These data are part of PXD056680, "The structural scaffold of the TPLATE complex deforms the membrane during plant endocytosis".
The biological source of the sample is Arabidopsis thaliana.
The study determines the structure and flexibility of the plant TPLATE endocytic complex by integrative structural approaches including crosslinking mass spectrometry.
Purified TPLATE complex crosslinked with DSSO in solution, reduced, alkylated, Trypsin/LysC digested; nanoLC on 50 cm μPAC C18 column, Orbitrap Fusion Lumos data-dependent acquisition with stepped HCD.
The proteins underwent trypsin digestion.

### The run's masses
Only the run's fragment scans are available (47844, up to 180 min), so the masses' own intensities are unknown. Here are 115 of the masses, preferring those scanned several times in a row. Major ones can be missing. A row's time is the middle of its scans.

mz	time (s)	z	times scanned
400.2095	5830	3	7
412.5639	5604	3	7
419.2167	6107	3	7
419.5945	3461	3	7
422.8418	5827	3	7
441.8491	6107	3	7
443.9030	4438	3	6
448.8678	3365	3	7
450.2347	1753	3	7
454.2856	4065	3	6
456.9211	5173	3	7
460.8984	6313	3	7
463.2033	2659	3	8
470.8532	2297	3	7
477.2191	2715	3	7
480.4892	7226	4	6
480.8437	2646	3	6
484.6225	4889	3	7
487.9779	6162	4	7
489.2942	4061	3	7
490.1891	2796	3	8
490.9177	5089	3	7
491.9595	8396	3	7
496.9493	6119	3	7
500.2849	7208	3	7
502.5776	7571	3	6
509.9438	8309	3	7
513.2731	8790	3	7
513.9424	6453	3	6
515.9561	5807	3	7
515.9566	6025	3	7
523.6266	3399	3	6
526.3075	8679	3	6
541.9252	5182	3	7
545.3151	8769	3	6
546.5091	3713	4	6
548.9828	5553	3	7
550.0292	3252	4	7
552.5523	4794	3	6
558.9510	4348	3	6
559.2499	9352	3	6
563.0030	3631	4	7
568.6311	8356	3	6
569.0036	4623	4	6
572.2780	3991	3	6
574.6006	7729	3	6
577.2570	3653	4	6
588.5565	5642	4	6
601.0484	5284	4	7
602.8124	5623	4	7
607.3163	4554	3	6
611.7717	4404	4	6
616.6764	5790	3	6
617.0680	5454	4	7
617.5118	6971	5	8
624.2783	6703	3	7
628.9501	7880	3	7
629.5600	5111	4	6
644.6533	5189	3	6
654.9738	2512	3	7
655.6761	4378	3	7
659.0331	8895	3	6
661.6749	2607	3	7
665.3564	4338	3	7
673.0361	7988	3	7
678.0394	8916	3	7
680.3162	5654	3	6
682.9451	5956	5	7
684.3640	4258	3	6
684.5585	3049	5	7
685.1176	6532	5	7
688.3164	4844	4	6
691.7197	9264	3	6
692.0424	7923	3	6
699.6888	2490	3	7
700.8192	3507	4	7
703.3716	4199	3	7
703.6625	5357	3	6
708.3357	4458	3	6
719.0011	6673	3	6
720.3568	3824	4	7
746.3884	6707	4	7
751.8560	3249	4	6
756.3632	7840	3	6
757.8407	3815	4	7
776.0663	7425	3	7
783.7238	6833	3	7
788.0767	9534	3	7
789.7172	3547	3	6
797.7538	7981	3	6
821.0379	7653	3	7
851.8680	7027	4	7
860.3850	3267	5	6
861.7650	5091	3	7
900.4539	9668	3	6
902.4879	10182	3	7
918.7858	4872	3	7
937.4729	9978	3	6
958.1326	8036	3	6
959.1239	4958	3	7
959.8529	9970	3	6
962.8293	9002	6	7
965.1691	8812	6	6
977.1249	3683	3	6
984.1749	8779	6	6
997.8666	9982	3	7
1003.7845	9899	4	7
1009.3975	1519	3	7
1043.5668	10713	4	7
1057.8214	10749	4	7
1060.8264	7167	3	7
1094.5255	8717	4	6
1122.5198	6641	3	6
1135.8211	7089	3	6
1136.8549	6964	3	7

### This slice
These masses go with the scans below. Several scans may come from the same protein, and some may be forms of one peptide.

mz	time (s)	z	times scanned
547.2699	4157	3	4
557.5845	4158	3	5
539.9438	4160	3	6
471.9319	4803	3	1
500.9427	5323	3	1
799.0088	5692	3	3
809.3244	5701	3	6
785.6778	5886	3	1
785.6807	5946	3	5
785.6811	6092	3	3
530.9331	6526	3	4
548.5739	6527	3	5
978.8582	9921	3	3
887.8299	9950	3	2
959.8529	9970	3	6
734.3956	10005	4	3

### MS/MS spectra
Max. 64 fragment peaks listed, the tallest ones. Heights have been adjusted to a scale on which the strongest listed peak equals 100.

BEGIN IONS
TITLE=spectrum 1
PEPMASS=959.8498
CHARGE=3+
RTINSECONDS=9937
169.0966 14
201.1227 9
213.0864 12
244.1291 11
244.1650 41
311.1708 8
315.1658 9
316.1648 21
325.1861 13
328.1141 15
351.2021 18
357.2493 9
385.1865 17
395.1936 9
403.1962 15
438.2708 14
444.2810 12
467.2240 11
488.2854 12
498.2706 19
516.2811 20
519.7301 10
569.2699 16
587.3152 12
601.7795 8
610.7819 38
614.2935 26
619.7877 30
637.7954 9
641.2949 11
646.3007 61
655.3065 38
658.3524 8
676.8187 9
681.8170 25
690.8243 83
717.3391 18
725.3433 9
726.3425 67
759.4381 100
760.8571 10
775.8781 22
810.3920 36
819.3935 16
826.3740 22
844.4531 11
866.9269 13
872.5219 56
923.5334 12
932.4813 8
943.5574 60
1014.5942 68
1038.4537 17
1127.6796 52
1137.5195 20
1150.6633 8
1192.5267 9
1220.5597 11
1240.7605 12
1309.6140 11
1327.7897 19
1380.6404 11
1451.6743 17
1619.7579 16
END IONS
Peptide matches: {"TDLHFPDPDVTAAAVSILAALPAFSLPK": "very high"}
From: Protein TPLATE (TPLATE, F4J8D3)
Peak labels: 169.0966 (internal-PA); 201.1227 (internal-VT); 213.0864 (internal-PD); 244.1291 (internal-TAA); 244.1650 (y2); 315.1658 (internal-TAAA); 316.1648 (internal-PAF); 328.1141 (internal-DPD); 357.2493 (y3); 403.1962 (internal-PAFS); 444.2810 (y4); 467.2240 (b4); 516.2811 (internal-PAFSL); 519.7301 (b9^2); 610.7819 (b11-H2O^2); 614.2935 (b5); 619.7877 (b11^2); 646.3007 (b12-H2O^2); 655.3065 (b12^2); 681.8170 (b13-H2O^2); 690.8243 (b13^2); 717.3391 (b14-H2O^2); 726.3425 (b14^2); 759.4381 (y7); 775.8781 (b15^2); 810.3920 (b16-H2O^2); 819.3935 (b16^2); 826.3740 (b7); 866.9269 (b17-H2O^2); 872.5219 (y8); 932.4813 (b18^2); 943.5574 (y9); 1014.5942 (y10); 1038.4537 (b9); 1127.6796 (y11); 1137.5195 (b10); 1220.5597 (b11-H2O); 1240.7605 (y12); 1309.6140 (b12); 1327.7897 (y13); 1380.6404 (b13); 1451.6743 (b14); 1619.7579 (b16-H2O)

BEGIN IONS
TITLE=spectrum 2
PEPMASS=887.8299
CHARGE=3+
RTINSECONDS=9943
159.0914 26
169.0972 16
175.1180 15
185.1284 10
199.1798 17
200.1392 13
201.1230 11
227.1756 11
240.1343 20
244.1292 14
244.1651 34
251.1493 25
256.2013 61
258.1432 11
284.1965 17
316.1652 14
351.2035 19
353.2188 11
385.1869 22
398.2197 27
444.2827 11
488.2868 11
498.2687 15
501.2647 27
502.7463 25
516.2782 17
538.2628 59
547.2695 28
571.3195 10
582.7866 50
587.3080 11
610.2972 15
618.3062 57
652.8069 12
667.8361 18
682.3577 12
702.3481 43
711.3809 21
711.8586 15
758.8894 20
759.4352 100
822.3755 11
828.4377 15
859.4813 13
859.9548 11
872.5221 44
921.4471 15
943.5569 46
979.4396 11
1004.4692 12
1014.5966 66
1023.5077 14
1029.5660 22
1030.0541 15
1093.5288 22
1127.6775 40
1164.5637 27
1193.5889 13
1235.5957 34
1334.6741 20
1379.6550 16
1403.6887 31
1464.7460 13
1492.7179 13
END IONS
Relative to scan 1, the neutral mass is about 216.06 Da lighter. The peaks in common include that scan's y2, y4, y7, y8, y9, y10 and y11. Moved by the same mass, divided by the ion's charge: that scan's b9 to 822.3755 (b7 here), b10 to 921.4471 (b8 here), b12^2 to 547.2695 (b10^2 here), b13 to 1164.5637 (b11 here), b13^2 to 582.7866 (b11^2 here).
Peptide matches: {"LHFPDPDVTAAAVSILAALPAFSLPK": "very high"}
From: Protein TPLATE (TPLATE, F4J8D3)
Peak labels: 169.0972 (internal-PA); 185.1284 (internal-LA); 199.1798 (internal-IL-CO); 201.1230 (internal-VT); 227.1756 (internal-IL); 240.1343 (internal-AVS-H2O); 244.1292 (internal-TAA); 244.1651 (y2); 251.1493 (b2); 258.1432 (internal-AVS); 316.1652 (internal-PAF); 353.2188 (internal-AALP); 398.2197 (b3); 444.2827 (y4); 502.7463 (b9-H2O^2); 516.2782 (internal-PAFSL); 538.2628 (b10-H2O^2); 547.2695 (b10^2); 582.7866 (b11^2); 610.2972 (b5); 618.3062 (b12^2); 667.8361 (b13^2); 702.3481 (b14-H2O^2); 758.8894 (b15-H2O^2); 759.4352 (y7); 822.3755 (b7); 859.9548 (b17^2); 872.5221 (y8); 921.4471 (b8); 943.5569 (y9); 1004.4692 (b9-H2O); 1014.5966 (y10); 1093.5288 (b10); 1127.6775 (y11); 1164.5637 (b11); 1235.5957 (b12); 1334.6741 (b13); 1403.6887 (b14-H2O)

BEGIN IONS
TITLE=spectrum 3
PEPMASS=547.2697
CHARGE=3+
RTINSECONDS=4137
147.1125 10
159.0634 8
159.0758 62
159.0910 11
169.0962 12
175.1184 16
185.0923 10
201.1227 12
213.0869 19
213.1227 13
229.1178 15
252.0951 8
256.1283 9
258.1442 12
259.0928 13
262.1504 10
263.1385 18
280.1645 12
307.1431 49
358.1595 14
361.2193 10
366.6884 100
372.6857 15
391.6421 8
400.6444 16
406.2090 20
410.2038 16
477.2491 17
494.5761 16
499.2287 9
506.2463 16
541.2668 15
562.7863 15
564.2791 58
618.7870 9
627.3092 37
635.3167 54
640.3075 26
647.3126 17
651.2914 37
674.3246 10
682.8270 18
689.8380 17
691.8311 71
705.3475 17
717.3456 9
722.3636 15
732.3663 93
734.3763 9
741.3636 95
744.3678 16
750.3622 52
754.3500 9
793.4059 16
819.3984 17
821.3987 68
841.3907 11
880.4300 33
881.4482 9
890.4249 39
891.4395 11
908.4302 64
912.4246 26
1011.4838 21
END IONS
Peptide matches: no confident match

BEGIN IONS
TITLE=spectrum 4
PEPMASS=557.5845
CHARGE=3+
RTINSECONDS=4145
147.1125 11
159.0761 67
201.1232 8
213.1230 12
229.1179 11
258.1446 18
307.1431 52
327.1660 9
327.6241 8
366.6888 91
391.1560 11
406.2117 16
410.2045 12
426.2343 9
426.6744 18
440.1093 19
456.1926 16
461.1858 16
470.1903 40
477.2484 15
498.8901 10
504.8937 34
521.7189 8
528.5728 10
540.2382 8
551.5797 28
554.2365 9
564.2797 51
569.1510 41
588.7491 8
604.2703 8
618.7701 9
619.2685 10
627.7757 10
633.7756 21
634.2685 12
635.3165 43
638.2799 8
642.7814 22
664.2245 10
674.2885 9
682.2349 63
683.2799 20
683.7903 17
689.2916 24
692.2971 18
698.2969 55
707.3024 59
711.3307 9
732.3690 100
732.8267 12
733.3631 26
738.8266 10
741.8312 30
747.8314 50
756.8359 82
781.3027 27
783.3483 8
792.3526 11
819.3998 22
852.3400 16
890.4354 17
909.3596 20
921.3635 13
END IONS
Peptide matches: {"SAVEEIVASPASAVC[+57.0215]K plus an iron(III) ion in place of three protons (+52.911 Da), site not determined": "high"}
From: Protein TPLATE (TPLATE, F4J8D3)
Peak labels: 147.1125 (y1); 159.0761 (b2); 201.1232 (internal-VE-CO); 229.1179 (internal-VE); 258.1446 (b3); 307.1431 (y2); 327.1660 (internal-ASPA); 366.6888 (y7^2); 406.2117 (y3); 410.2045 (y8^2); 426.2343 (internal-PASAV); 477.2484 (y4); 504.8937 (y14^3); 528.5728 (y15^3); 551.5797 (precursor-H2O^3); 564.2797 (y5); 633.7756 (y12-H2O^2); 634.2685 (y12-NH3^2); 635.3165 (y6); 642.7814 (y12^2); 698.2969 (y13-H2O^2); 707.3024 (y13^2); 732.3690 (y7); 747.8314 (y14-H2O^2); 756.8359 (y14^2); 783.3483 (y15-H2O^2); 792.3526 (y15^2); 819.3998 (y8); 890.4354 (y9)

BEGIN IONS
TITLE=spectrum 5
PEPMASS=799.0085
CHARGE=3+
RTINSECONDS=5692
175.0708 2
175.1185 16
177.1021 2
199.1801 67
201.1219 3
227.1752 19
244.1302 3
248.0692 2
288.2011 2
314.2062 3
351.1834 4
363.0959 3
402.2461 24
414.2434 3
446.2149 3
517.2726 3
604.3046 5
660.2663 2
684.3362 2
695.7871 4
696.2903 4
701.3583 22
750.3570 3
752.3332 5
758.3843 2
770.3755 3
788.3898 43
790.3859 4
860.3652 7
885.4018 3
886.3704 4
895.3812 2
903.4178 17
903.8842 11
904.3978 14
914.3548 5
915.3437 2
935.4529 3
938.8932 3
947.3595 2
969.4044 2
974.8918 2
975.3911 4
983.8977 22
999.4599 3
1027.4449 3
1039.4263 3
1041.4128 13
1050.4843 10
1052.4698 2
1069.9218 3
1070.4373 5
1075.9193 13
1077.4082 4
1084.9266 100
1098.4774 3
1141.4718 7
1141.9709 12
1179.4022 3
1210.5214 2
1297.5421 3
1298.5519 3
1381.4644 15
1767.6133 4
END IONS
Peptide matches: {"LISDC[+57.0215]SSEIASC[+57.0215]FDSPSDNLR with a sodium ion in place of a proton (+21.982 Da) (unlocalised)": "high"}
From: Protein TPLATE (TPLATE, F4J8D3)
Peak labels: 175.0708 (internal-SS); 175.1185 (y1); 199.1801 (a2); 201.1219 (internal-IS); 227.1752 (b2); 248.0692 (internal-C[+57.0215]S); 288.2011 (y2); 314.2062 (b3); 351.1834 (y6^2); 363.0959 (internal-SDC[+57.0215]); 402.2461 (y3); 517.2726 (y4); 604.3046 (y5); 684.3362 (y6-NH3); 701.3583 (y6); 770.3755 (y7-H2O); 788.3898 (y7); 860.3652 (y15^2); 885.4018 (y8-H2O); 903.4178 (y8); 903.8842 (y16^2); 914.3548 (b8); 974.8918 (y17-H2O^2); 975.3911 (y17-NH3^2); 983.8977 (y17^2); 1027.4449 (b9); 1041.4128 (y18^2); 1050.4843 (y9); 1075.9193 (y19-H2O^2); 1084.9266 (y19^2); 1098.4774 (b10); 1141.4718 (y20^2); 1141.9709 (y20^2 isotope); 1210.5214 (y10); 1297.5421 (y11); 1298.5519 (y11 isotope)

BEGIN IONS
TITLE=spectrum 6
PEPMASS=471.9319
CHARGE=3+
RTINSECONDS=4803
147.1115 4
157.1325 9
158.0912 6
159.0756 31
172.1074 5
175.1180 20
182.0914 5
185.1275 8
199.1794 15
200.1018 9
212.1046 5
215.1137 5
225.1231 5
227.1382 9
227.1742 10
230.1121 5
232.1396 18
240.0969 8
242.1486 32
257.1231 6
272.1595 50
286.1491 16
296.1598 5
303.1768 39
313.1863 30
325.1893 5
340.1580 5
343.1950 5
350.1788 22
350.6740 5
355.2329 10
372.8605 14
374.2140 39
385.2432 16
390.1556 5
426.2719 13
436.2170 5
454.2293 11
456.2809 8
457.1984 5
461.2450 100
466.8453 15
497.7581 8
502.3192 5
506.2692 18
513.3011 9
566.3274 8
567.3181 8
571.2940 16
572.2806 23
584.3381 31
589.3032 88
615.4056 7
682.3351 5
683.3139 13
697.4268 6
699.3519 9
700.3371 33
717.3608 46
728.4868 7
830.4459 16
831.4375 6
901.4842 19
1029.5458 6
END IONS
Peptide matches: {"SALLQALQQSAAGR": "very high"}
From: Protein TPLATE (TPLATE, F4J8D3)
Peak labels: 157.1325 (internal-AL-CO); 158.0912 (y1-NH3); 159.0756 (b2); 172.1074 (internal-QA-CO); 175.1180 (y1); 185.1275 (internal-AL); 199.1794 (internal-LL-CO); 200.1018 (internal-QA); 215.1137 (y2-NH3); 227.1742 (internal-LL); 230.1121 (internal-SAA); 232.1396 (y2); 242.1486 (internal-LQ); 257.1231 (internal-QQ); 272.1595 (b3); 286.1491 (y3-NH3); 303.1768 (y3); 313.1863 (internal-LQA); 350.1788 (y7-H2O^2); 350.6740 (y7-NH3^2); 355.2329 (internal-LLQ); 374.2140 (y4); 385.2432 (b4); 426.2719 (internal-ALLQ); 461.2450 (y5); 506.2692 (y10-H2O^2); 513.3011 (b5); 566.3274 (b6-H2O); 571.2940 (y6-H2O); 572.2806 (y6-NH3); 584.3381 (b6); 589.3032 (y6); 697.4268 (b7); 699.3519 (y7-H2O); 700.3371 (y7-NH3); 717.3608 (y7); 830.4459 (y8); 901.4842 (y9); 1029.5458 (y10)

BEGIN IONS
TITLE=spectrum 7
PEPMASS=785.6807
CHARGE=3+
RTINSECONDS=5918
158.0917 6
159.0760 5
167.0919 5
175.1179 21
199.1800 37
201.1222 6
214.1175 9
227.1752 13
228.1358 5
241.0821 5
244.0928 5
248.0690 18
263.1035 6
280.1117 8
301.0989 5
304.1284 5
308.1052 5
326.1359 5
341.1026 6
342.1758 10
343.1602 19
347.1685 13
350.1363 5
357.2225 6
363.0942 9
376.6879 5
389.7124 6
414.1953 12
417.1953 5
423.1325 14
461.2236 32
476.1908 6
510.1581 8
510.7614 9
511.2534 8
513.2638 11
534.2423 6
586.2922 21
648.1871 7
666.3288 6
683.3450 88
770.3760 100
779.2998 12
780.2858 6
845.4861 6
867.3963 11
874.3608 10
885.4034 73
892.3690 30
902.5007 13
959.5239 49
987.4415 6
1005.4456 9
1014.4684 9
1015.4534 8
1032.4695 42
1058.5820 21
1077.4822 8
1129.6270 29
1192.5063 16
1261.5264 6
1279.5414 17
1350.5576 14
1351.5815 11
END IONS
Peptide matches: {"LISDC[+57.0215]SSEIASC[+57.0215]FDSPSD[-18.0106]NLR": "low", "LISDC[+57.0215]SSEIASC[+57.0215]FDSPS[-18.0106]DNLR": "very low"}
From: Protein TPLATE (TPLATE, F4J8D3)
Peak labels for the leading candidate: 158.0917 (y1-NH3); 159.0760 (internal-AS); 175.1179 (y1); 199.1800 (a2); 201.1222 (internal-IS); 227.1752 (b2); 228.1358 (internal-NL); 248.0690 (internal-C[+57.0215]S); 263.1035 (internal-FD); 280.1117 (internal-C[+57.0215]F-CO); 308.1052 (internal-C[+57.0215]F); 342.1758 (y6^2); 350.1363 (internal-FDS); 363.0942 (internal-SDC[+57.0215]); 376.6879 (y7-H2O^2); 417.1953 (internal-SSEI); 423.1325 (internal-C[+57.0215]FD); 586.2922 (y5); 683.3450 (y6); 770.3760 (y7); 867.3963 (y8-H2O); 874.3608 (b8-H2O); 885.4034 (y8); 892.3690 (b8); 987.4415 (b9-H2O); 1005.4456 (b9); 1014.4684 (y9-H2O); 1015.4534 (y9-NH3); 1032.4695 (y9); 1192.5063 (y10); 1261.5264 (y11-H2O); 1279.5414 (y11); 1350.5576 (y12)

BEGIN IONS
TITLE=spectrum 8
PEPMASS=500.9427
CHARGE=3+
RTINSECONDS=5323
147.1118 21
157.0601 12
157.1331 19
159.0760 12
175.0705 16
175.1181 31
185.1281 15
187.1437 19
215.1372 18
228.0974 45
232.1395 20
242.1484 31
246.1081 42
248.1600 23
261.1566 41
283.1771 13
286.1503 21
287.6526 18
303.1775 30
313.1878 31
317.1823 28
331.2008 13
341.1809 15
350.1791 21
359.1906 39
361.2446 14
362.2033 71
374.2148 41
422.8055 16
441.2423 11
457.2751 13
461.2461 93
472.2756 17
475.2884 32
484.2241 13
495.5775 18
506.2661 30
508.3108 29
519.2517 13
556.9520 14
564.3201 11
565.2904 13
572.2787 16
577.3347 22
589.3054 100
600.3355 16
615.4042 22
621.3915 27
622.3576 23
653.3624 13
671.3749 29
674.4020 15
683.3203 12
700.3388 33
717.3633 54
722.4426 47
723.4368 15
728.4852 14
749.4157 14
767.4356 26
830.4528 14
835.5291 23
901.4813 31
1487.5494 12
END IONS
Against scan 6, the neutral mass is about 87.03 Da heavier. Recurring here: scan 6's y2, y3, y4, y5, y6, y7, y8 and y9. Moved by the same mass: scan 6's b2 to 246.1081 (b3 here), b3 to 359.1906 (b4 here), b4 to 472.2756 (b5 here), b5 to 600.3355 (b6 here), b6 to 671.3749 (b7 here).
Peptide matches: {"SSALLQALQQSAAGR": "very high"}
From: Protein TPLATE (TPLATE, F4J8D3)
Peak labels: 157.0601 (b2-H2O); 157.1331 (internal-AL-CO); 159.0760 (internal-SA); 175.0705 (b2); 175.1181 (y1); 185.1281 (internal-AL); 228.0974 (b3-H2O); 232.1395 (y2); 242.1484 (internal-LQ); 246.1081 (b3); 286.1503 (y3-NH3); 303.1775 (y3); 313.1878 (internal-LQA); 341.1809 (b4-H2O); 350.1791 (y7-H2O^2); 359.1906 (b4); 374.2148 (y4); 441.2423 (internal-QALQ); 461.2461 (y5); 472.2756 (b5); 506.2661 (y10-H2O^2); 572.2787 (y6-NH3); 589.3054 (y6); 600.3355 (b6); 653.3624 (b7-H2O); 671.3749 (b7); 700.3388 (y7-NH3); 717.3633 (y7); 767.4356 (b8-NH3); 830.4528 (y8); 901.4813 (y9)

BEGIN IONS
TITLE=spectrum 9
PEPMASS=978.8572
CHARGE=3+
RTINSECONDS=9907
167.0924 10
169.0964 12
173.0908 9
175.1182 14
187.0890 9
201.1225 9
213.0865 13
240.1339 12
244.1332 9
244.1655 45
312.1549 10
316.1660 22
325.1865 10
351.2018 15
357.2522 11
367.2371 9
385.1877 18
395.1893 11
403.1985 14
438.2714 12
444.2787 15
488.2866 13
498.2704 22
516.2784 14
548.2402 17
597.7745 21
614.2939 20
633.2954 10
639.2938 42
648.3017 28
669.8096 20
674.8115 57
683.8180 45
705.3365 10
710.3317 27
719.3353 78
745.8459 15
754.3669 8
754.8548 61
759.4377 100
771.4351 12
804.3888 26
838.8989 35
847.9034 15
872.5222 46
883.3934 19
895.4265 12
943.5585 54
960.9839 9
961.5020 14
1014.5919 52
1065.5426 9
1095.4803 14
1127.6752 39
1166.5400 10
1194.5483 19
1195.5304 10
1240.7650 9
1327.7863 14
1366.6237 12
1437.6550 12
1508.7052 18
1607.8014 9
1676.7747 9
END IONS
Against scan 1, this peptide measures about 57.02 Da heavier. Recurring here: scan 1's y4, y7, y8, y9, y10, y11, y12 and y13. Moved by the same mass, divided by the ion's charge: scan 1's b7 to 883.3934, b9 to 1095.4803, b9^2 to 548.2402, b10 to 1194.5483, b11^2 to 648.3017.
Peptide matches: {"TDLHFPD[+57.0215]PDVTAAAVSILAALPAFSLPK": "moderate", "TDLH[+57.0215]FPDPDVTAAAVSILAALPAFSLPK": "very low"}
From: Protein TPLATE (TPLATE, F4J8D3), if the peptide is right
Peak labels for the leading candidate: 169.0964 (internal-PA); 173.0908 (internal-TA); 201.1225 (internal-VT); 213.0865 (internal-PD); 244.1655 (y2); 312.1549 (b3-H2O); 316.1660 (internal-PAF); 357.2522 (y3); 403.1985 (internal-PAFS); 444.2787 (y4); 516.2784 (internal-PAFSL); 548.2402 (b9^2); 597.7745 (b10^2); 614.2939 (b5); 639.2938 (b11-H2O^2); 648.3017 (b11^2); 674.8115 (b12-H2O^2); 683.8180 (b12^2); 710.3317 (b13-H2O^2); 719.3353 (b13^2); 745.8459 (b14-H2O^2); 754.8548 (b14^2); 759.4377 (y7); 804.3888 (b15^2); 838.8989 (b16-H2O^2); 847.9034 (b16^2); 872.5222 (y8); 883.3934 (b7); 943.5585 (y9); 960.9839 (b18^2); 1014.5919 (y10); 1095.4803 (b9); 1127.6752 (y11); 1166.5400 (a10); 1194.5483 (b10); 1240.7650 (y12); 1327.7863 (y13); 1366.6237 (b12); 1437.6550 (b13); 1508.7052 (b14); 1676.7747 (b16-H2O)

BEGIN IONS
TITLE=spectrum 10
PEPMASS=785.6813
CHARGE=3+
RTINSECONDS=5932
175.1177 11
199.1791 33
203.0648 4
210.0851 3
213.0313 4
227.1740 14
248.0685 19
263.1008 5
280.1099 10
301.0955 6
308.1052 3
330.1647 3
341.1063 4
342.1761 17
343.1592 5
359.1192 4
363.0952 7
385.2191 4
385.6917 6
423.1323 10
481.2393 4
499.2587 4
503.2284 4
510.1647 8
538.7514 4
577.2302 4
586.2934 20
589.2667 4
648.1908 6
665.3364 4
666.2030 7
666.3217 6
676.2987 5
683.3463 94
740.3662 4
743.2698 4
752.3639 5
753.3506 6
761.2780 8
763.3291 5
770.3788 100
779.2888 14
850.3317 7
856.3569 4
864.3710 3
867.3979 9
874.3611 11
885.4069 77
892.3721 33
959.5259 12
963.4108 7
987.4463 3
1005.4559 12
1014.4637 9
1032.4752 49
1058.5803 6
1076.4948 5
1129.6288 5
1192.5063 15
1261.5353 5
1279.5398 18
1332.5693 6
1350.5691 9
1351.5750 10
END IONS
Peptide matches: {"LISDC[+57.0215]SSEIASC[+57.0215]FDSPSD[-18.0106]NLR": "high"}
From: Protein TPLATE (TPLATE, F4J8D3)
Peak labels: 175.1177 (y1); 199.1791 (a2); 203.0648 (internal-SD); 227.1740 (b2); 248.0685 (internal-C[+57.0215]S); 263.1008 (internal-FD); 280.1099 (internal-C[+57.0215]F-CO); 308.1052 (internal-C[+57.0215]F); 330.1647 (internal-SEI); 342.1761 (y6^2); 363.0952 (internal-SDC[+57.0215]); 385.2191 (y3-NH3); 385.6917 (y7^2); 423.1323 (internal-C[+57.0215]FD); 499.2587 (y4); 510.1647 (internal-SC[+57.0215]FD); 586.2934 (y5); 589.2667 (b5); 665.3364 (y6-H2O); 666.3217 (y6-NH3); 676.2987 (b6); 683.3463 (y6); 752.3639 (y7-H2O); 753.3506 (y7-NH3); 763.3291 (b7); 770.3788 (y7); 864.3710 (a8); 867.3979 (y8-H2O); 874.3611 (b8-H2O); 885.4069 (y8); 892.3721 (b8); 987.4463 (b9-H2O); 1005.4559 (b9); 1014.4637 (y9-H2O); 1032.4752 (y9); 1076.4948 (b10); 1192.5063 (y10); 1261.5353 (y11-H2O); 1279.5398 (y11); 1332.5693 (y12-H2O); 1350.5691 (y12); 1351.5750 (y12 isotope)

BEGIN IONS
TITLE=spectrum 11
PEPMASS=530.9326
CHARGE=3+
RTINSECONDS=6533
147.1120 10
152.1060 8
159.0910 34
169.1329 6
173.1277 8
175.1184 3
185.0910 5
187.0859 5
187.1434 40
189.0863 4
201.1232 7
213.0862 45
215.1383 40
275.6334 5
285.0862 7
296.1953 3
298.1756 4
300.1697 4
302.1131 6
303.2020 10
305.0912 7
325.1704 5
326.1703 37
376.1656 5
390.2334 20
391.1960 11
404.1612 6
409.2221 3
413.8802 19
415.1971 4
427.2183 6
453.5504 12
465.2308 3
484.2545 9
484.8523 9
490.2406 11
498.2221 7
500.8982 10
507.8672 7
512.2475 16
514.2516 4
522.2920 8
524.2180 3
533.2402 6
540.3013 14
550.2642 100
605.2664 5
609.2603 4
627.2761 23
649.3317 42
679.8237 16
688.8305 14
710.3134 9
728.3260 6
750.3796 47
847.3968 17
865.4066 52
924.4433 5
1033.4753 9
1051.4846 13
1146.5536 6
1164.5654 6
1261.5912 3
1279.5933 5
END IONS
Peptide matches: {"LTPDLWDTVC[+57.0215]SGVK": "very high"}
From: Protein TPLATE (TPLATE, F4J8D3)
Peak labels: 147.1120 (y1); 152.1060 (y3^2); 159.0910 (W immonium); 173.1277 (internal-TV-CO); 185.0910 (internal-PD-CO); 187.1434 (a2); 201.1232 (internal-TV); 213.0862 (internal-PD); 215.1383 (b2); 275.6334 (y5^2); 300.1697 (internal-LW); 302.1131 (internal-WD); 303.2020 (y3); 305.0912 (internal-C[+57.0215]SG); 325.1704 (y6^2); 326.1703 (internal-PDL); 390.2334 (y4); 404.1612 (internal-VC[+57.0215]SG); 415.1971 (internal-DLW); 427.2183 (b4); 512.2475 (internal-PDLW); 522.2920 (b5-H2O); 533.2402 (y5-NH3); 540.3013 (b5); 550.2642 (y5); 627.2761 (internal-PDLWD); 649.3317 (y6); 679.8237 (y12-H2O^2); 688.8305 (y12^2); 728.3260 (internal-PDLWDT); 750.3796 (y7); 847.3968 (y8-H2O); 865.4066 (y8); 924.4433 (b8-H2O); 1033.4753 (y9-H2O); 1051.4846 (y9); 1146.5536 (y10-H2O); 1164.5654 (y10); 1261.5912 (y11-H2O); 1279.5933 (y11)

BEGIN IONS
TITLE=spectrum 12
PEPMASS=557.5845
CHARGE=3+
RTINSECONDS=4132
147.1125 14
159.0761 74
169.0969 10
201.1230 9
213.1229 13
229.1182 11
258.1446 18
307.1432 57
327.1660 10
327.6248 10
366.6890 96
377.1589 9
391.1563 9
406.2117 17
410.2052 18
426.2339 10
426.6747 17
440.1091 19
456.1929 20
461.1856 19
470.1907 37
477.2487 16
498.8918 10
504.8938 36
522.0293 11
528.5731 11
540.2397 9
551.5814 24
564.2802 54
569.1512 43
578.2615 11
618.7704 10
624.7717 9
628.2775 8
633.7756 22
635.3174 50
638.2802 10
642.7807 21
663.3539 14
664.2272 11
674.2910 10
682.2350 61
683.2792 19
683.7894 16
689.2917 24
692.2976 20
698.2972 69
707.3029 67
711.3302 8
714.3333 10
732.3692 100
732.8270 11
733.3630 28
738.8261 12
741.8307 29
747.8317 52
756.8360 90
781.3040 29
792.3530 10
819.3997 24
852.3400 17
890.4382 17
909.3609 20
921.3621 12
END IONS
The same precursor as scan 4 and at about the same time. Recurring here: that scan's y8^2, y9, y12^2, y13^2, y14^2, y14^3, y15^2 and y15^3.
Peptide matches: {"SAVEEIVASPASAVC[+57.0215]K and an iron(III) ion in place of three protons (+52.911 Da), position not fixed by the fragments": "high"}
From: Protein TPLATE (TPLATE, F4J8D3)
Peak labels: 147.1125 (y1); 159.0761 (b2); 169.0969 (internal-PA); 201.1230 (internal-VE-CO); 229.1182 (internal-VE); 258.1446 (b3); 307.1432 (y2); 327.1660 (internal-ASPA); 366.6890 (y7^2); 406.2117 (y3); 410.2052 (y8^2); 426.2339 (internal-PASAV); 477.2487 (y4); 504.8938 (y14^3); 528.5731 (y15^3); 551.5814 (precursor-H2O^3); 564.2802 (y5); 633.7756 (y12-H2O^2); 635.3174 (y6); 642.7807 (y12^2); 698.2972 (y13-H2O^2); 707.3029 (y13^2); 732.3692 (y7); 747.8317 (y14-H2O^2); 756.8360 (y14^2); 792.3530 (y15^2); 819.3997 (y8); 852.3400 (b8); 890.4382 (y9); 921.3621 (b9-H2O)

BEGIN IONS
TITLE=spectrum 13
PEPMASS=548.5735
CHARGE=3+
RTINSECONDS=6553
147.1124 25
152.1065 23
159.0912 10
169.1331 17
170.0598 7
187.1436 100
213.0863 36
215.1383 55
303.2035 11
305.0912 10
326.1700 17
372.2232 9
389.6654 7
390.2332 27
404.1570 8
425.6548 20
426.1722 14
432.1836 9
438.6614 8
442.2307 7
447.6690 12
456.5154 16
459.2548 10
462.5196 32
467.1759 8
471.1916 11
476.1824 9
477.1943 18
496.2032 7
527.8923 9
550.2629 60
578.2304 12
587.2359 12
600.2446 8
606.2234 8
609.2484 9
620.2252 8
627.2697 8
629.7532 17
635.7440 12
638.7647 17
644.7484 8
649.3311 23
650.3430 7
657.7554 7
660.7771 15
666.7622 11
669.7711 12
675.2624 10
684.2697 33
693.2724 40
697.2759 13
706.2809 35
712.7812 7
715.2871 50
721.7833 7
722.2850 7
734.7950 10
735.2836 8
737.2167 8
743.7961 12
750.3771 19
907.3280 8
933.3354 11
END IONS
Against scan 11, this peptide measures about 52.92 Da heavier. The peaks in common include scan 11's b2, y1, y3, y3^2, y4, y5, y6 and y7. Shifted by that mass, divided by the ion's charge: that scan's y12^2 to 715.2871.
Peptide matches: {"LTPDLWDTVC[+57.0215]SGVK plus an iron(III) ion in place of three protons (+52.911 Da), site not determined": "high"}
From: Protein TPLATE (TPLATE, F4J8D3)
Peak labels: 147.1124 (y1); 152.1065 (y3^2); 159.0912 (W immonium); 187.1436 (a2); 213.0863 (internal-PD); 215.1383 (b2); 303.2035 (y3); 305.0912 (internal-C[+57.0215]SG); 326.1700 (internal-PDL); 372.2232 (y4-H2O); 390.2332 (y4); 404.1570 (internal-VC[+57.0215]SG); 477.1943 (y12^3); 550.2629 (y5); 600.2446 (y10-H2O^2); 609.2484 (y10^2); 649.3311 (y6); 657.7554 (y11-H2O^2); 666.7622 (y11^2); 706.2809 (y12-H2O^2); 715.2871 (y12^2); 750.3771 (y7)

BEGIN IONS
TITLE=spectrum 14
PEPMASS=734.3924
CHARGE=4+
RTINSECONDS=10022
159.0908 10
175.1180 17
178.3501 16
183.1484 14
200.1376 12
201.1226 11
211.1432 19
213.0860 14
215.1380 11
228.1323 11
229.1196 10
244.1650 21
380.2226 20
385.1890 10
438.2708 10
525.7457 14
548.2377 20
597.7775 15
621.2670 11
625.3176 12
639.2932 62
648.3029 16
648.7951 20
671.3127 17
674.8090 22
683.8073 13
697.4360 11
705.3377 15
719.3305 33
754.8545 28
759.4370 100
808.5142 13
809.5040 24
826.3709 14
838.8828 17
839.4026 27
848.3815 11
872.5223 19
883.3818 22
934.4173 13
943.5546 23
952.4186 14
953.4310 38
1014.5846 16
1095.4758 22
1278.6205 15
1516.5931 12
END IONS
Peptide matches: {"TDLH[+57.0215]FPDPDVTAAAVSILAALPAFSLPK": "very low"}
From: Protein TPLATE (TPLATE, F4J8D3), if the peptide is right
Peak labels: 183.1484 (internal-LP-CO); 201.1226 (internal-VT); 211.1432 (internal-LP); 213.0860 (internal-PD); 229.1196 (internal-DL); 244.1650 (y2); 380.2226 (y7^2); 548.2377 (b9^2); 597.7775 (b10^2); 639.2932 (b11-H2O^2); 648.3029 (b11^2); 671.3127 (b5); 674.8090 (b12-H2O^2); 683.8073 (b12^2); 719.3305 (b13^2); 754.8545 (b14^2); 759.4370 (y7); 838.8828 (b16-H2O^2); 872.5223 (y8); 883.3818 (b7); 943.5546 (y9); 1014.5846 (y10); 1095.4758 (b9)

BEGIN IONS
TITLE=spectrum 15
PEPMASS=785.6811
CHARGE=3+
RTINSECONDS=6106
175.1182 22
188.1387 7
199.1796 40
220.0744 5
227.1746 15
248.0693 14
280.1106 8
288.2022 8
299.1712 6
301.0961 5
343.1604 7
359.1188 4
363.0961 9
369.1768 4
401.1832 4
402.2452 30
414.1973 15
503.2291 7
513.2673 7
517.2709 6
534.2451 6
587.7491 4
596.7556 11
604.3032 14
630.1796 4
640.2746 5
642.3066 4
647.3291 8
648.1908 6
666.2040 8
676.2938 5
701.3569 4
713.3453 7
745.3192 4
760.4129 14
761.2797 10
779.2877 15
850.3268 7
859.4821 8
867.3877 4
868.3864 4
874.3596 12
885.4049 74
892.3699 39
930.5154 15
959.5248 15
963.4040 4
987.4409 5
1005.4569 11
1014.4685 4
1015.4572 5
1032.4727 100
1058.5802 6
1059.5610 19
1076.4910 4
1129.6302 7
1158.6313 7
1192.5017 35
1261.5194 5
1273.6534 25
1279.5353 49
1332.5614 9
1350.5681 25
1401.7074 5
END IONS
The same precursor as scan 10, but 3 min later. A modification may sit on another residue here, which would move the fragments between the two sites. Recurring here: that scan's b9, b10, y1, y8, y9, y10, y11 and y12.
Peptide matches: {"LISDC[+57.0215]SSEIASC[+57.0215]FD[-18.0106]SPSDNLR": "moderate", "LISDC[+57.0215]SSEIASC[+57.0215]FDS[-18.0106]PSDNLR": "very low"}
From: Protein TPLATE (TPLATE, F4J8D3)
Peak labels for the leading candidate: 175.1182 (y1); 199.1796 (a2); 220.0744 (internal-C[+57.0215]S-CO); 227.1746 (b2); 248.0693 (internal-C[+57.0215]S); 288.2022 (y2); 343.1604 (internal-DNL); 363.0961 (internal-SDC[+57.0215]); 402.2452 (y3); 517.2709 (y4); 587.7491 (y10-H2O^2); 596.7556 (y10^2); 604.3032 (y5); 640.2746 (y11^2); 676.2938 (b6); 701.3569 (y6); 745.3192 (b7-H2O); 867.3877 (y8-H2O); 868.3864 (y8-H2O isotope); 874.3596 (b8-H2O); 885.4049 (y8); 892.3699 (b8); 987.4409 (b9-H2O); 1005.4569 (b9); 1014.4685 (y9-H2O); 1032.4727 (y9); 1076.4910 (b10); 1192.5017 (y10); 1261.5194 (y11-H2O); 1279.5353 (y11); 1332.5614 (y12-H2O); 1350.5681 (y12)

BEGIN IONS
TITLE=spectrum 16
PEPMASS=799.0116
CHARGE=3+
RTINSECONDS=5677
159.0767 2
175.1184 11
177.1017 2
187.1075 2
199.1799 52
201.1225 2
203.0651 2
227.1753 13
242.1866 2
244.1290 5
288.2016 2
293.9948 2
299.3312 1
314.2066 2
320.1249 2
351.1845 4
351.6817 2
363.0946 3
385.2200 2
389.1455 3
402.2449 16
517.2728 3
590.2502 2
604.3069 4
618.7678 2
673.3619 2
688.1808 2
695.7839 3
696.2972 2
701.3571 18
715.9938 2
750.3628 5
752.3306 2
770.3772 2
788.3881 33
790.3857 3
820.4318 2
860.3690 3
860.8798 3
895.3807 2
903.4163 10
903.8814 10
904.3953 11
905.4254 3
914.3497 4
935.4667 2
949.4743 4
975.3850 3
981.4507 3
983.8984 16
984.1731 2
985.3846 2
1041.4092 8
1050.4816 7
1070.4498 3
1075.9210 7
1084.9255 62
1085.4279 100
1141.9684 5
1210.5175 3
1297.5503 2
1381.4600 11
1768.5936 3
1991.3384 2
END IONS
Same precursor as scan 5 and at about the same time. The peaks in common include scan 5's y9, y10, y11, y15^2, y16^2, y17^2, y18^2 and y19^2.
Peptide matches: {"LISDC[+57.0215]SSEIASC[+57.0215]FDSPSDNLR and a sodium ion in place of a proton (+21.982 Da), position not fixed by the fragments": "high"}
From: Protein TPLATE (TPLATE, F4J8D3)
Peak labels: 159.0767 (internal-AS); 175.1184 (y1); 199.1799 (a2); 201.1225 (internal-IS); 203.0651 (internal-SD); 227.1753 (b2); 288.2016 (y2); 314.2066 (b3); 351.1845 (y6^2); 363.0946 (internal-SDC[+57.0215]); 385.2200 (y3-NH3); 402.2449 (y3); 517.2728 (y4); 604.3069 (y5); 701.3571 (y6); 770.3772 (y7-H2O); 788.3881 (y7); 860.3690 (y15^2); 903.4163 (y8); 903.8814 (y16^2); 914.3497 (b8); 975.3850 (y17-NH3^2); 983.8984 (y17^2); 1041.4092 (y18^2); 1050.4816 (y9); 1075.9210 (y19-H2O^2); 1084.9255 (y19^2); 1085.4279 (y19^2 isotope); 1210.5175 (y10); 1297.5503 (y11)

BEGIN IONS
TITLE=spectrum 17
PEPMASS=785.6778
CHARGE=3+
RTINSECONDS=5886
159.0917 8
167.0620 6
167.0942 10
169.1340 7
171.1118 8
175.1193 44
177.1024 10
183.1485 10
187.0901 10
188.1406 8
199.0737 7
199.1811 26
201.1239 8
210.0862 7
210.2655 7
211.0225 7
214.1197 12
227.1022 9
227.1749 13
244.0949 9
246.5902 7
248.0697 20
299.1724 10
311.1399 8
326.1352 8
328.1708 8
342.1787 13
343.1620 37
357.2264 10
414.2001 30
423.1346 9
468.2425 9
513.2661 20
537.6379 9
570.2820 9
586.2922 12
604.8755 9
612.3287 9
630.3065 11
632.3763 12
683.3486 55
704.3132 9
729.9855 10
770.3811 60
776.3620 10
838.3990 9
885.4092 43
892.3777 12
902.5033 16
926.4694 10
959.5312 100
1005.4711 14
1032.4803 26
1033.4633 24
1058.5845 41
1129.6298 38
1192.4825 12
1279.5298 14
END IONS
Same precursor as scan 10. Shared peaks include that scan's y5, y6, y6^2, y7, y8, y9, y10 and y11.
Peptide matches: {"LISDC[+57.0215]SSEIASC[+57.0215]FDSPSD[-18.0106]NLR": "low", "LISDC[+57.0215]SSEIASC[+57.0215]FDSPS[-18.0106]DNLR": "very low"}
From: Protein TPLATE (TPLATE, F4J8D3)
Peak labels for the leading candidate: 175.1193 (y1); 199.1811 (a2); 227.1749 (b2); 342.1787 (y6^2); 423.1346 (internal-C[+57.0215]FD); 586.2922 (y5); 683.3486 (y6); 770.3811 (y7); 885.4092 (y8); 892.3777 (b8); 1005.4711 (b9); 1032.4803 (y9); 1192.4825 (y10); 1279.5298 (y11)

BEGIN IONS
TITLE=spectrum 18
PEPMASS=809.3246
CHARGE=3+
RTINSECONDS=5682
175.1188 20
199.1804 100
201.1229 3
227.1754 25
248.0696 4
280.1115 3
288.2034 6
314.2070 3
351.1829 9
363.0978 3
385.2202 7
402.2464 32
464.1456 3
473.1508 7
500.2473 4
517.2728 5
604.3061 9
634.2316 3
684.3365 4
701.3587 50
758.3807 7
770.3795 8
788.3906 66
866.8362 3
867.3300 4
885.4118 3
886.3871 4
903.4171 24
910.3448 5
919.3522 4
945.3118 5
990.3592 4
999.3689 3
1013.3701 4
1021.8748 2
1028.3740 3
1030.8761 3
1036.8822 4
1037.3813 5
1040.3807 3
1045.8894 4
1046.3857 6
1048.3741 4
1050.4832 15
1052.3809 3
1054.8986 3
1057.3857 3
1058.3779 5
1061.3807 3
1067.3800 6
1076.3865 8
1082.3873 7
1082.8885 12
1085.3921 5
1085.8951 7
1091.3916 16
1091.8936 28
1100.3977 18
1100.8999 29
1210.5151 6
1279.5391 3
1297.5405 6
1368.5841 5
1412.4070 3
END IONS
Compared with scan 16, the neutral mass is about 30.94 Da heavier. Shared peaks include scan 16's y5, y6, y6^2, y7, y8, y9, y10 and y11. Moved by the same mass, divided by the ion's charge: scan 16's y16^2 to 919.3522, y17^2 to 999.3689, y19^2 to 1100.3977.
Peptide matches: {"LISDC[+57.0215]SSEIASC[+57.0215]FDSPSDNLR plus an iron(III) ion in place of three protons (+52.911 Da), site not determined": "high"}
From: Protein TPLATE (TPLATE, F4J8D3)
Peak labels: 175.1188 (y1); 199.1804 (a2); 201.1229 (internal-IS); 227.1754 (b2); 248.0696 (internal-C[+57.0215]S); 288.2034 (y2); 314.2070 (b3); 351.1829 (y6^2); 363.0978 (internal-SDC[+57.0215]); 385.2202 (y3-NH3); 402.2464 (y3); 500.2473 (y4-NH3); 517.2728 (y4); 604.3061 (y5); 684.3365 (y6-NH3); 701.3587 (y6); 770.3795 (y7-H2O); 788.3906 (y7); 866.8362 (y15-H2O^2); 885.4118 (y8-H2O); 886.3871 (y8-NH3); 903.4171 (y8); 910.3448 (y16-H2O^2); 919.3522 (y16^2); 990.3592 (y17-H2O^2); 999.3689 (y17^2); 1048.3741 (y18-NH3^2); 1050.4832 (y9); 1058.3779 (b9); 1091.3916 (y19-H2O^2); 1091.8936 (y19-H2O^2 isotope); 1100.3977 (y19^2); 1100.8999 (y19^2 isotope); 1210.5151 (y10); 1279.5391 (y11-H2O); 1297.5405 (y11); 1368.5841 (y12)

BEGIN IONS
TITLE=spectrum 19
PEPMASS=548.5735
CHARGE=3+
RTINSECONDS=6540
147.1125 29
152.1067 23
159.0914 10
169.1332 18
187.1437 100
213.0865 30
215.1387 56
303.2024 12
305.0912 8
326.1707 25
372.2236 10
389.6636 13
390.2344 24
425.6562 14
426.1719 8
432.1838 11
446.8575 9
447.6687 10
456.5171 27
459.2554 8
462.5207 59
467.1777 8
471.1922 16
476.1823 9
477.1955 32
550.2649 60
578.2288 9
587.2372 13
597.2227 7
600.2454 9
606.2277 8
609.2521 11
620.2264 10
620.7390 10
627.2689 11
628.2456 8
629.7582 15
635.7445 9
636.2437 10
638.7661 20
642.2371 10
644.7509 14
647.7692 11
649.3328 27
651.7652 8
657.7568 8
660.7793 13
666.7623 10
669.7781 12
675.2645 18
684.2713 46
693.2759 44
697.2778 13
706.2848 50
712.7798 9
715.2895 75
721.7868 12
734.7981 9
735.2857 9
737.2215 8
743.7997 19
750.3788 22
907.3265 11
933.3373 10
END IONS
The same precursor as scan 13 and at about the same time. Recurring here: that scan's y3^2, y4, y5, y6, y7, y11^2, y12^2 and y12^3.
Peptide matches: {"LTPDLWDTVC[+57.0215]SGVK with an iron(III) ion in place of three protons (+52.911 Da); the site is not settled": "high"}
From: Protein TPLATE (TPLATE, F4J8D3)
Peak labels: 147.1125 (y1); 152.1067 (y3^2); 159.0914 (W immonium); 187.1437 (a2); 213.0865 (internal-PD); 215.1387 (b2); 303.2024 (y3); 305.0912 (internal-C[+57.0215]SG); 326.1707 (internal-PDL); 372.2236 (y4-H2O); 390.2344 (y4); 477.1955 (y12^3); 550.2649 (y5); 600.2454 (y10-H2O^2); 649.3328 (y6); 657.7568 (y11-H2O^2); 666.7623 (y11^2); 706.2848 (y12-H2O^2); 715.2895 (y12^2); 750.3788 (y7)

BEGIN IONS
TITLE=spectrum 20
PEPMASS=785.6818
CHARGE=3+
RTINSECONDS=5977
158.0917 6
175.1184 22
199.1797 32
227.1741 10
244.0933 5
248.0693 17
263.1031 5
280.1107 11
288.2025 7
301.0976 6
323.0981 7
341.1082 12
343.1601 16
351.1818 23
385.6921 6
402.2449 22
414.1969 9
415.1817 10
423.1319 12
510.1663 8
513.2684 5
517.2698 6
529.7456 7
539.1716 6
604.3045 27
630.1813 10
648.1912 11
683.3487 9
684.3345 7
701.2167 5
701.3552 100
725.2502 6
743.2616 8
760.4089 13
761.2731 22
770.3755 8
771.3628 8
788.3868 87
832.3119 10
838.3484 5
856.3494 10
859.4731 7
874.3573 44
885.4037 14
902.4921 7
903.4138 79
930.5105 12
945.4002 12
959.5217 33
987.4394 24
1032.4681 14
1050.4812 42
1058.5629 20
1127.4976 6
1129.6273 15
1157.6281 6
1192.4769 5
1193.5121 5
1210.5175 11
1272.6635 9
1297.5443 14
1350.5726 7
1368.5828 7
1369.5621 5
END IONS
Peptide matches: {"LISD[-18.0106]C[+57.0215]SSEIASC[+57.0215]FDSPSDNLR": "very low", "LISDC[+57.0215]SSE[-18.0106]IASC[+57.0215]FDSPSDNLR": "very low", "LISDC[+57.0215]S[-18.0106]SEIASC[+57.0215]FDSPSDNLR": "very low", "LISDC[+57.0215]SS[-18.0106]EIASC[+57.0215]FDSPSDNLR": "very low"}
From: Protein TPLATE (TPLATE, F4J8D3), if the peptide is right
Peak labels for the leading candidate: 158.0917 (y1-NH3); 175.1184 (y1); 199.1797 (a2); 227.1741 (b2); 248.0693 (internal-C[+57.0215]S); 263.1031 (internal-FD); 288.2025 (y2); 343.1601 (internal-DNL); 351.1818 (y6^2); 385.6921 (y7-H2O^2); 402.2449 (y3); 423.1319 (internal-C[+57.0215]FD); 510.1663 (internal-SC[+57.0215]FD); 517.2698 (y4); 604.3045 (y5); 683.3487 (y6-H2O); 684.3345 (y6-NH3); 701.3552 (y6); 770.3755 (y7-H2O); 771.3628 (y7-NH3); 788.3868 (y7); 856.3494 (b8-H2O); 874.3573 (b8); 885.4037 (y8-H2O); 903.4138 (y8); 987.4394 (b9); 1032.4681 (y9-H2O); 1050.4812 (y9); 1127.4976 (b11-H2O); 1210.5175 (y10); 1297.5443 (y11); 1350.5726 (y12-H2O); 1368.5828 (y12)

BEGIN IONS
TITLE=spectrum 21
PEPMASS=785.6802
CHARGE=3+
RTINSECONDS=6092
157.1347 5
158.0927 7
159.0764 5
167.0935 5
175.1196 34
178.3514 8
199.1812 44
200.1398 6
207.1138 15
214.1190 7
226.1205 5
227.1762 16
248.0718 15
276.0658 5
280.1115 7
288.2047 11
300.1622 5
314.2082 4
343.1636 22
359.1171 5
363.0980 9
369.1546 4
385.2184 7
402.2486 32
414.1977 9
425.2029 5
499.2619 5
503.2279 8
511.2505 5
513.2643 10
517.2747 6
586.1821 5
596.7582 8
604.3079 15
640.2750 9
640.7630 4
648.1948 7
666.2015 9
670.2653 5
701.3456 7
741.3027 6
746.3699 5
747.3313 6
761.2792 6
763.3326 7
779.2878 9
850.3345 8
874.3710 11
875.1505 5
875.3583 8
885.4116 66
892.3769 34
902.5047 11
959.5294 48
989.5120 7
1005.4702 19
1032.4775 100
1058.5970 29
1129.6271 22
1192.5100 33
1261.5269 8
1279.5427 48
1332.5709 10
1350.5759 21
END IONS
The same precursor as scan 10, but 3 min later. A modification may sit on another residue here, which would move the fragments between the two sites. The peaks in common include that scan's b7, b8, y1, y8, y9, y10, y11 and y12.
Peptide matches: {"LISDC[+57.0215]SSEIASC[+57.0215]FD[-18.0106]SPSDNLR": "low", "LISDC[+57.0215]SSEIASC[+57.0215]FDS[-18.0106]PSDNLR": "very low"}
From: Protein TPLATE (TPLATE, F4J8D3)
Peak labels for the leading candidate: 158.0927 (y1-NH3); 159.0764 (internal-AS); 175.1196 (y1); 199.1812 (a2); 227.1762 (b2); 248.0718 (internal-C[+57.0215]S); 276.0658 (internal-DC[+57.0215]); 288.2047 (y2); 314.2082 (b3); 343.1636 (internal-DNL); 363.0980 (internal-SDC[+57.0215]); 385.2184 (y3-NH3); 402.2486 (y3); 499.2619 (y4-H2O); 517.2747 (y4); 596.7582 (y10^2); 604.3079 (y5); 640.2750 (y11^2); 763.3326 (b7); 874.3710 (b8-H2O); 885.4116 (y8); 892.3769 (b8); 1032.4775 (y9); 1192.5100 (y10); 1261.5269 (y11-H2O); 1279.5427 (y11); 1332.5709 (y12-H2O); 1350.5759 (y12)

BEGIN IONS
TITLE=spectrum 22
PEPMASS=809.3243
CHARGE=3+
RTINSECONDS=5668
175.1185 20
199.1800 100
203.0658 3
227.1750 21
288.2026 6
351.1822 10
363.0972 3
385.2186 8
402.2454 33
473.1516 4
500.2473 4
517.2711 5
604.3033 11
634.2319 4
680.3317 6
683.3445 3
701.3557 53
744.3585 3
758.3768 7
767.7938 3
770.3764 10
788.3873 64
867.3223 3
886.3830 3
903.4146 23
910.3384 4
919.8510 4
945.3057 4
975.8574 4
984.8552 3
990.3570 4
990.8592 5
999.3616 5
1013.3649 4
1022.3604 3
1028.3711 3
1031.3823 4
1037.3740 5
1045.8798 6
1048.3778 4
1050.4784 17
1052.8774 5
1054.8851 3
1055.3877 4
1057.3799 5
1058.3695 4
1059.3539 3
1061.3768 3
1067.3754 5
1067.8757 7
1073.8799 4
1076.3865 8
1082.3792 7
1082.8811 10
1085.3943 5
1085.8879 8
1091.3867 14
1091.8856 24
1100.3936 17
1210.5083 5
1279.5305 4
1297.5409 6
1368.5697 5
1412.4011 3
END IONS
The same precursor as scan 18 and at about the same time. Shared peaks include scan 18's y7, y8, y9, y10, y11, y12, y17^2 and y19^2.
Peptide matches: {"LISDC[+57.0215]SSEIASC[+57.0215]FDSPSDNLR with an iron(III) ion in place of three protons (+52.911 Da); the site is not settled": "high"}
From: Protein TPLATE (TPLATE, F4J8D3)
Peak labels: 175.1185 (y1); 199.1800 (a2); 203.0658 (internal-SD); 227.1750 (b2); 288.2026 (y2); 351.1822 (y6^2); 363.0972 (internal-SDC[+57.0215]); 385.2186 (y3-NH3); 402.2454 (y3); 500.2473 (y4-NH3); 517.2711 (y4); 604.3033 (y5); 683.3445 (y6-H2O); 701.3557 (y6); 770.3764 (y7-H2O); 788.3873 (y7); 867.3223 (y15-NH3^2); 886.3830 (y8-NH3); 903.4146 (y8); 910.3384 (y16-H2O^2); 990.3570 (y17-H2O^2); 990.8592 (y17-H2O^2 isotope); 999.3616 (y17^2); 1050.4784 (y9); 1058.3695 (b9); 1091.3867 (y19-H2O^2); 1091.8856 (y19-NH3^2); 1100.3936 (y19^2); 1210.5083 (y10); 1279.5305 (y11-H2O); 1297.5409 (y11); 1368.5697 (y12)

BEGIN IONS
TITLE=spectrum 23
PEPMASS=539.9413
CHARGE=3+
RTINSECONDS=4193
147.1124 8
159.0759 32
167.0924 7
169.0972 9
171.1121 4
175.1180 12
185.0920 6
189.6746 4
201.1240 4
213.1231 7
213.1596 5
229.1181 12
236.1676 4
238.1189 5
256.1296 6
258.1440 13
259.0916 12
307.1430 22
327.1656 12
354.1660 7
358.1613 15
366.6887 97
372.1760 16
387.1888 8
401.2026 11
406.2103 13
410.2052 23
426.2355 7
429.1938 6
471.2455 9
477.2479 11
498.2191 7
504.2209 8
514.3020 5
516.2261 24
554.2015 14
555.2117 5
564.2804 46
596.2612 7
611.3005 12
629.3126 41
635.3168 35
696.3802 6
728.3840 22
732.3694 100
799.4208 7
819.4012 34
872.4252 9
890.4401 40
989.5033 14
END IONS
Relative to scan 4, this peptide measures about 52.93 Da lighter. Shared peaks include that scan's y4, y5, y6, y7, y7^2, y8, y8^2 and y9.
Peptide matches: {"SAVEEIVASPASAVC[+57.0215]K": "very high"}
From: Protein TPLATE (TPLATE, F4J8D3)
Peak labels: 147.1124 (y1); 159.0759 (b2); 169.0972 (internal-PA); 171.1121 (internal-AV); 185.0920 (internal-SP); 201.1240 (internal-VE-CO); 213.1596 (internal-IV); 229.1181 (internal-VE); 238.1189 (internal-ASP-H2O); 256.1296 (internal-ASP); 258.1440 (b3); 259.0916 (internal-EE); 307.1430 (y2); 327.1656 (internal-ASPA); 354.1660 (internal-EEI-H2O); 358.1613 (internal-VEE); 366.6887 (y7^2); 372.1760 (internal-EEI); 387.1888 (b4); 401.2026 (y8-H2O^2); 406.2103 (y3); 410.2052 (y8^2); 426.2355 (internal-PASAV); 429.1938 (internal-AVEE); 471.2455 (internal-VEEI); 477.2479 (y4); 498.2191 (b5-H2O); 516.2261 (b5); 564.2804 (y5); 611.3005 (b6-H2O); 629.3126 (b6); 635.3168 (y6); 728.3840 (b7); 732.3694 (y7); 799.4208 (b8); 819.4012 (y8); 872.4252 (y9-H2O); 890.4401 (y9); 989.5033 (y10)

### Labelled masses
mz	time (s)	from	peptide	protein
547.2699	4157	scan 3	no label	-
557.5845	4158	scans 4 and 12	SAVEEIVASPASAVC[+57.0215]K plus an iron(III) ion in place of three protons (+52.911 Da), site not determined	TPLATE
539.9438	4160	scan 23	SAVEEIVASPASAVC[+57.0215]K	TPLATE
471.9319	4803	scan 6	SALLQALQQSAAGR	TPLATE
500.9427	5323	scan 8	SSALLQALQQSAAGR	TPLATE
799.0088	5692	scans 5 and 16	LISDC[+57.0215]SSEIASC[+57.0215]FDSPSDNLR with a sodium ion in place of a proton (+21.982 Da); the site is not settled	TPLATE
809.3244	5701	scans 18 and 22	LISDC[+57.0215]SSEIASC[+57.0215]FDSPSDNLR + an iron(III) ion in place of three protons (+52.911 Da) (site open)	TPLATE
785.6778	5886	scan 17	LISDC[+57.0215]SSEIASC[+57.0215]FDSPSD[-18.0106]NLR (site uncertain)	TPLATE
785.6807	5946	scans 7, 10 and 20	LISDC[+57.0215]SSEIASC[+57.0215]FDSPSD[-18.0106]NLR	TPLATE
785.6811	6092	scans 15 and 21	LISDC[+57.0215]SSEIASC[+57.0215]FD[-18.0106]SPSDNLR (site uncertain)	TPLATE
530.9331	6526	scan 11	LTPDLWDTVC[+57.0215]SGVK	TPLATE
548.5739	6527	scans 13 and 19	LTPDLWDTVC[+57.0215]SGVK, carrying an iron(III) ion in place of three protons (+52.911 Da) at an undetermined site	TPLATE
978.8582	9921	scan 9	TDLHFPD[+57.0215]PDVTAAAVSILAALPAFSLPK (uncertain)	TPLATE, if the peptide is right
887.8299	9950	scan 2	LHFPDPDVTAAAVSILAALPAFSLPK	TPLATE
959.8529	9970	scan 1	TDLHFPDPDVTAAAVSILAALPAFSLPK	TPLATE
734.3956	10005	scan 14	TDLH[+57.0215]FPDPDVTAAAVSILAALPAFSLPK (only a guess)	TPLATE, if the peptide is right

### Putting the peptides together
- Scans 1, 2, 4, 5, 6, 7, 8, 10, 11, 12, 13, 15, 16, 17, 18, 19, 21, 22 and 23: 7 peptides of Protein TPLATE (TPLATE, F4J8D3). These scans cover residues 21-35, 43-58 and 70-132 of its 1176 residues. Scans 9, 14 and 20 may belong here too.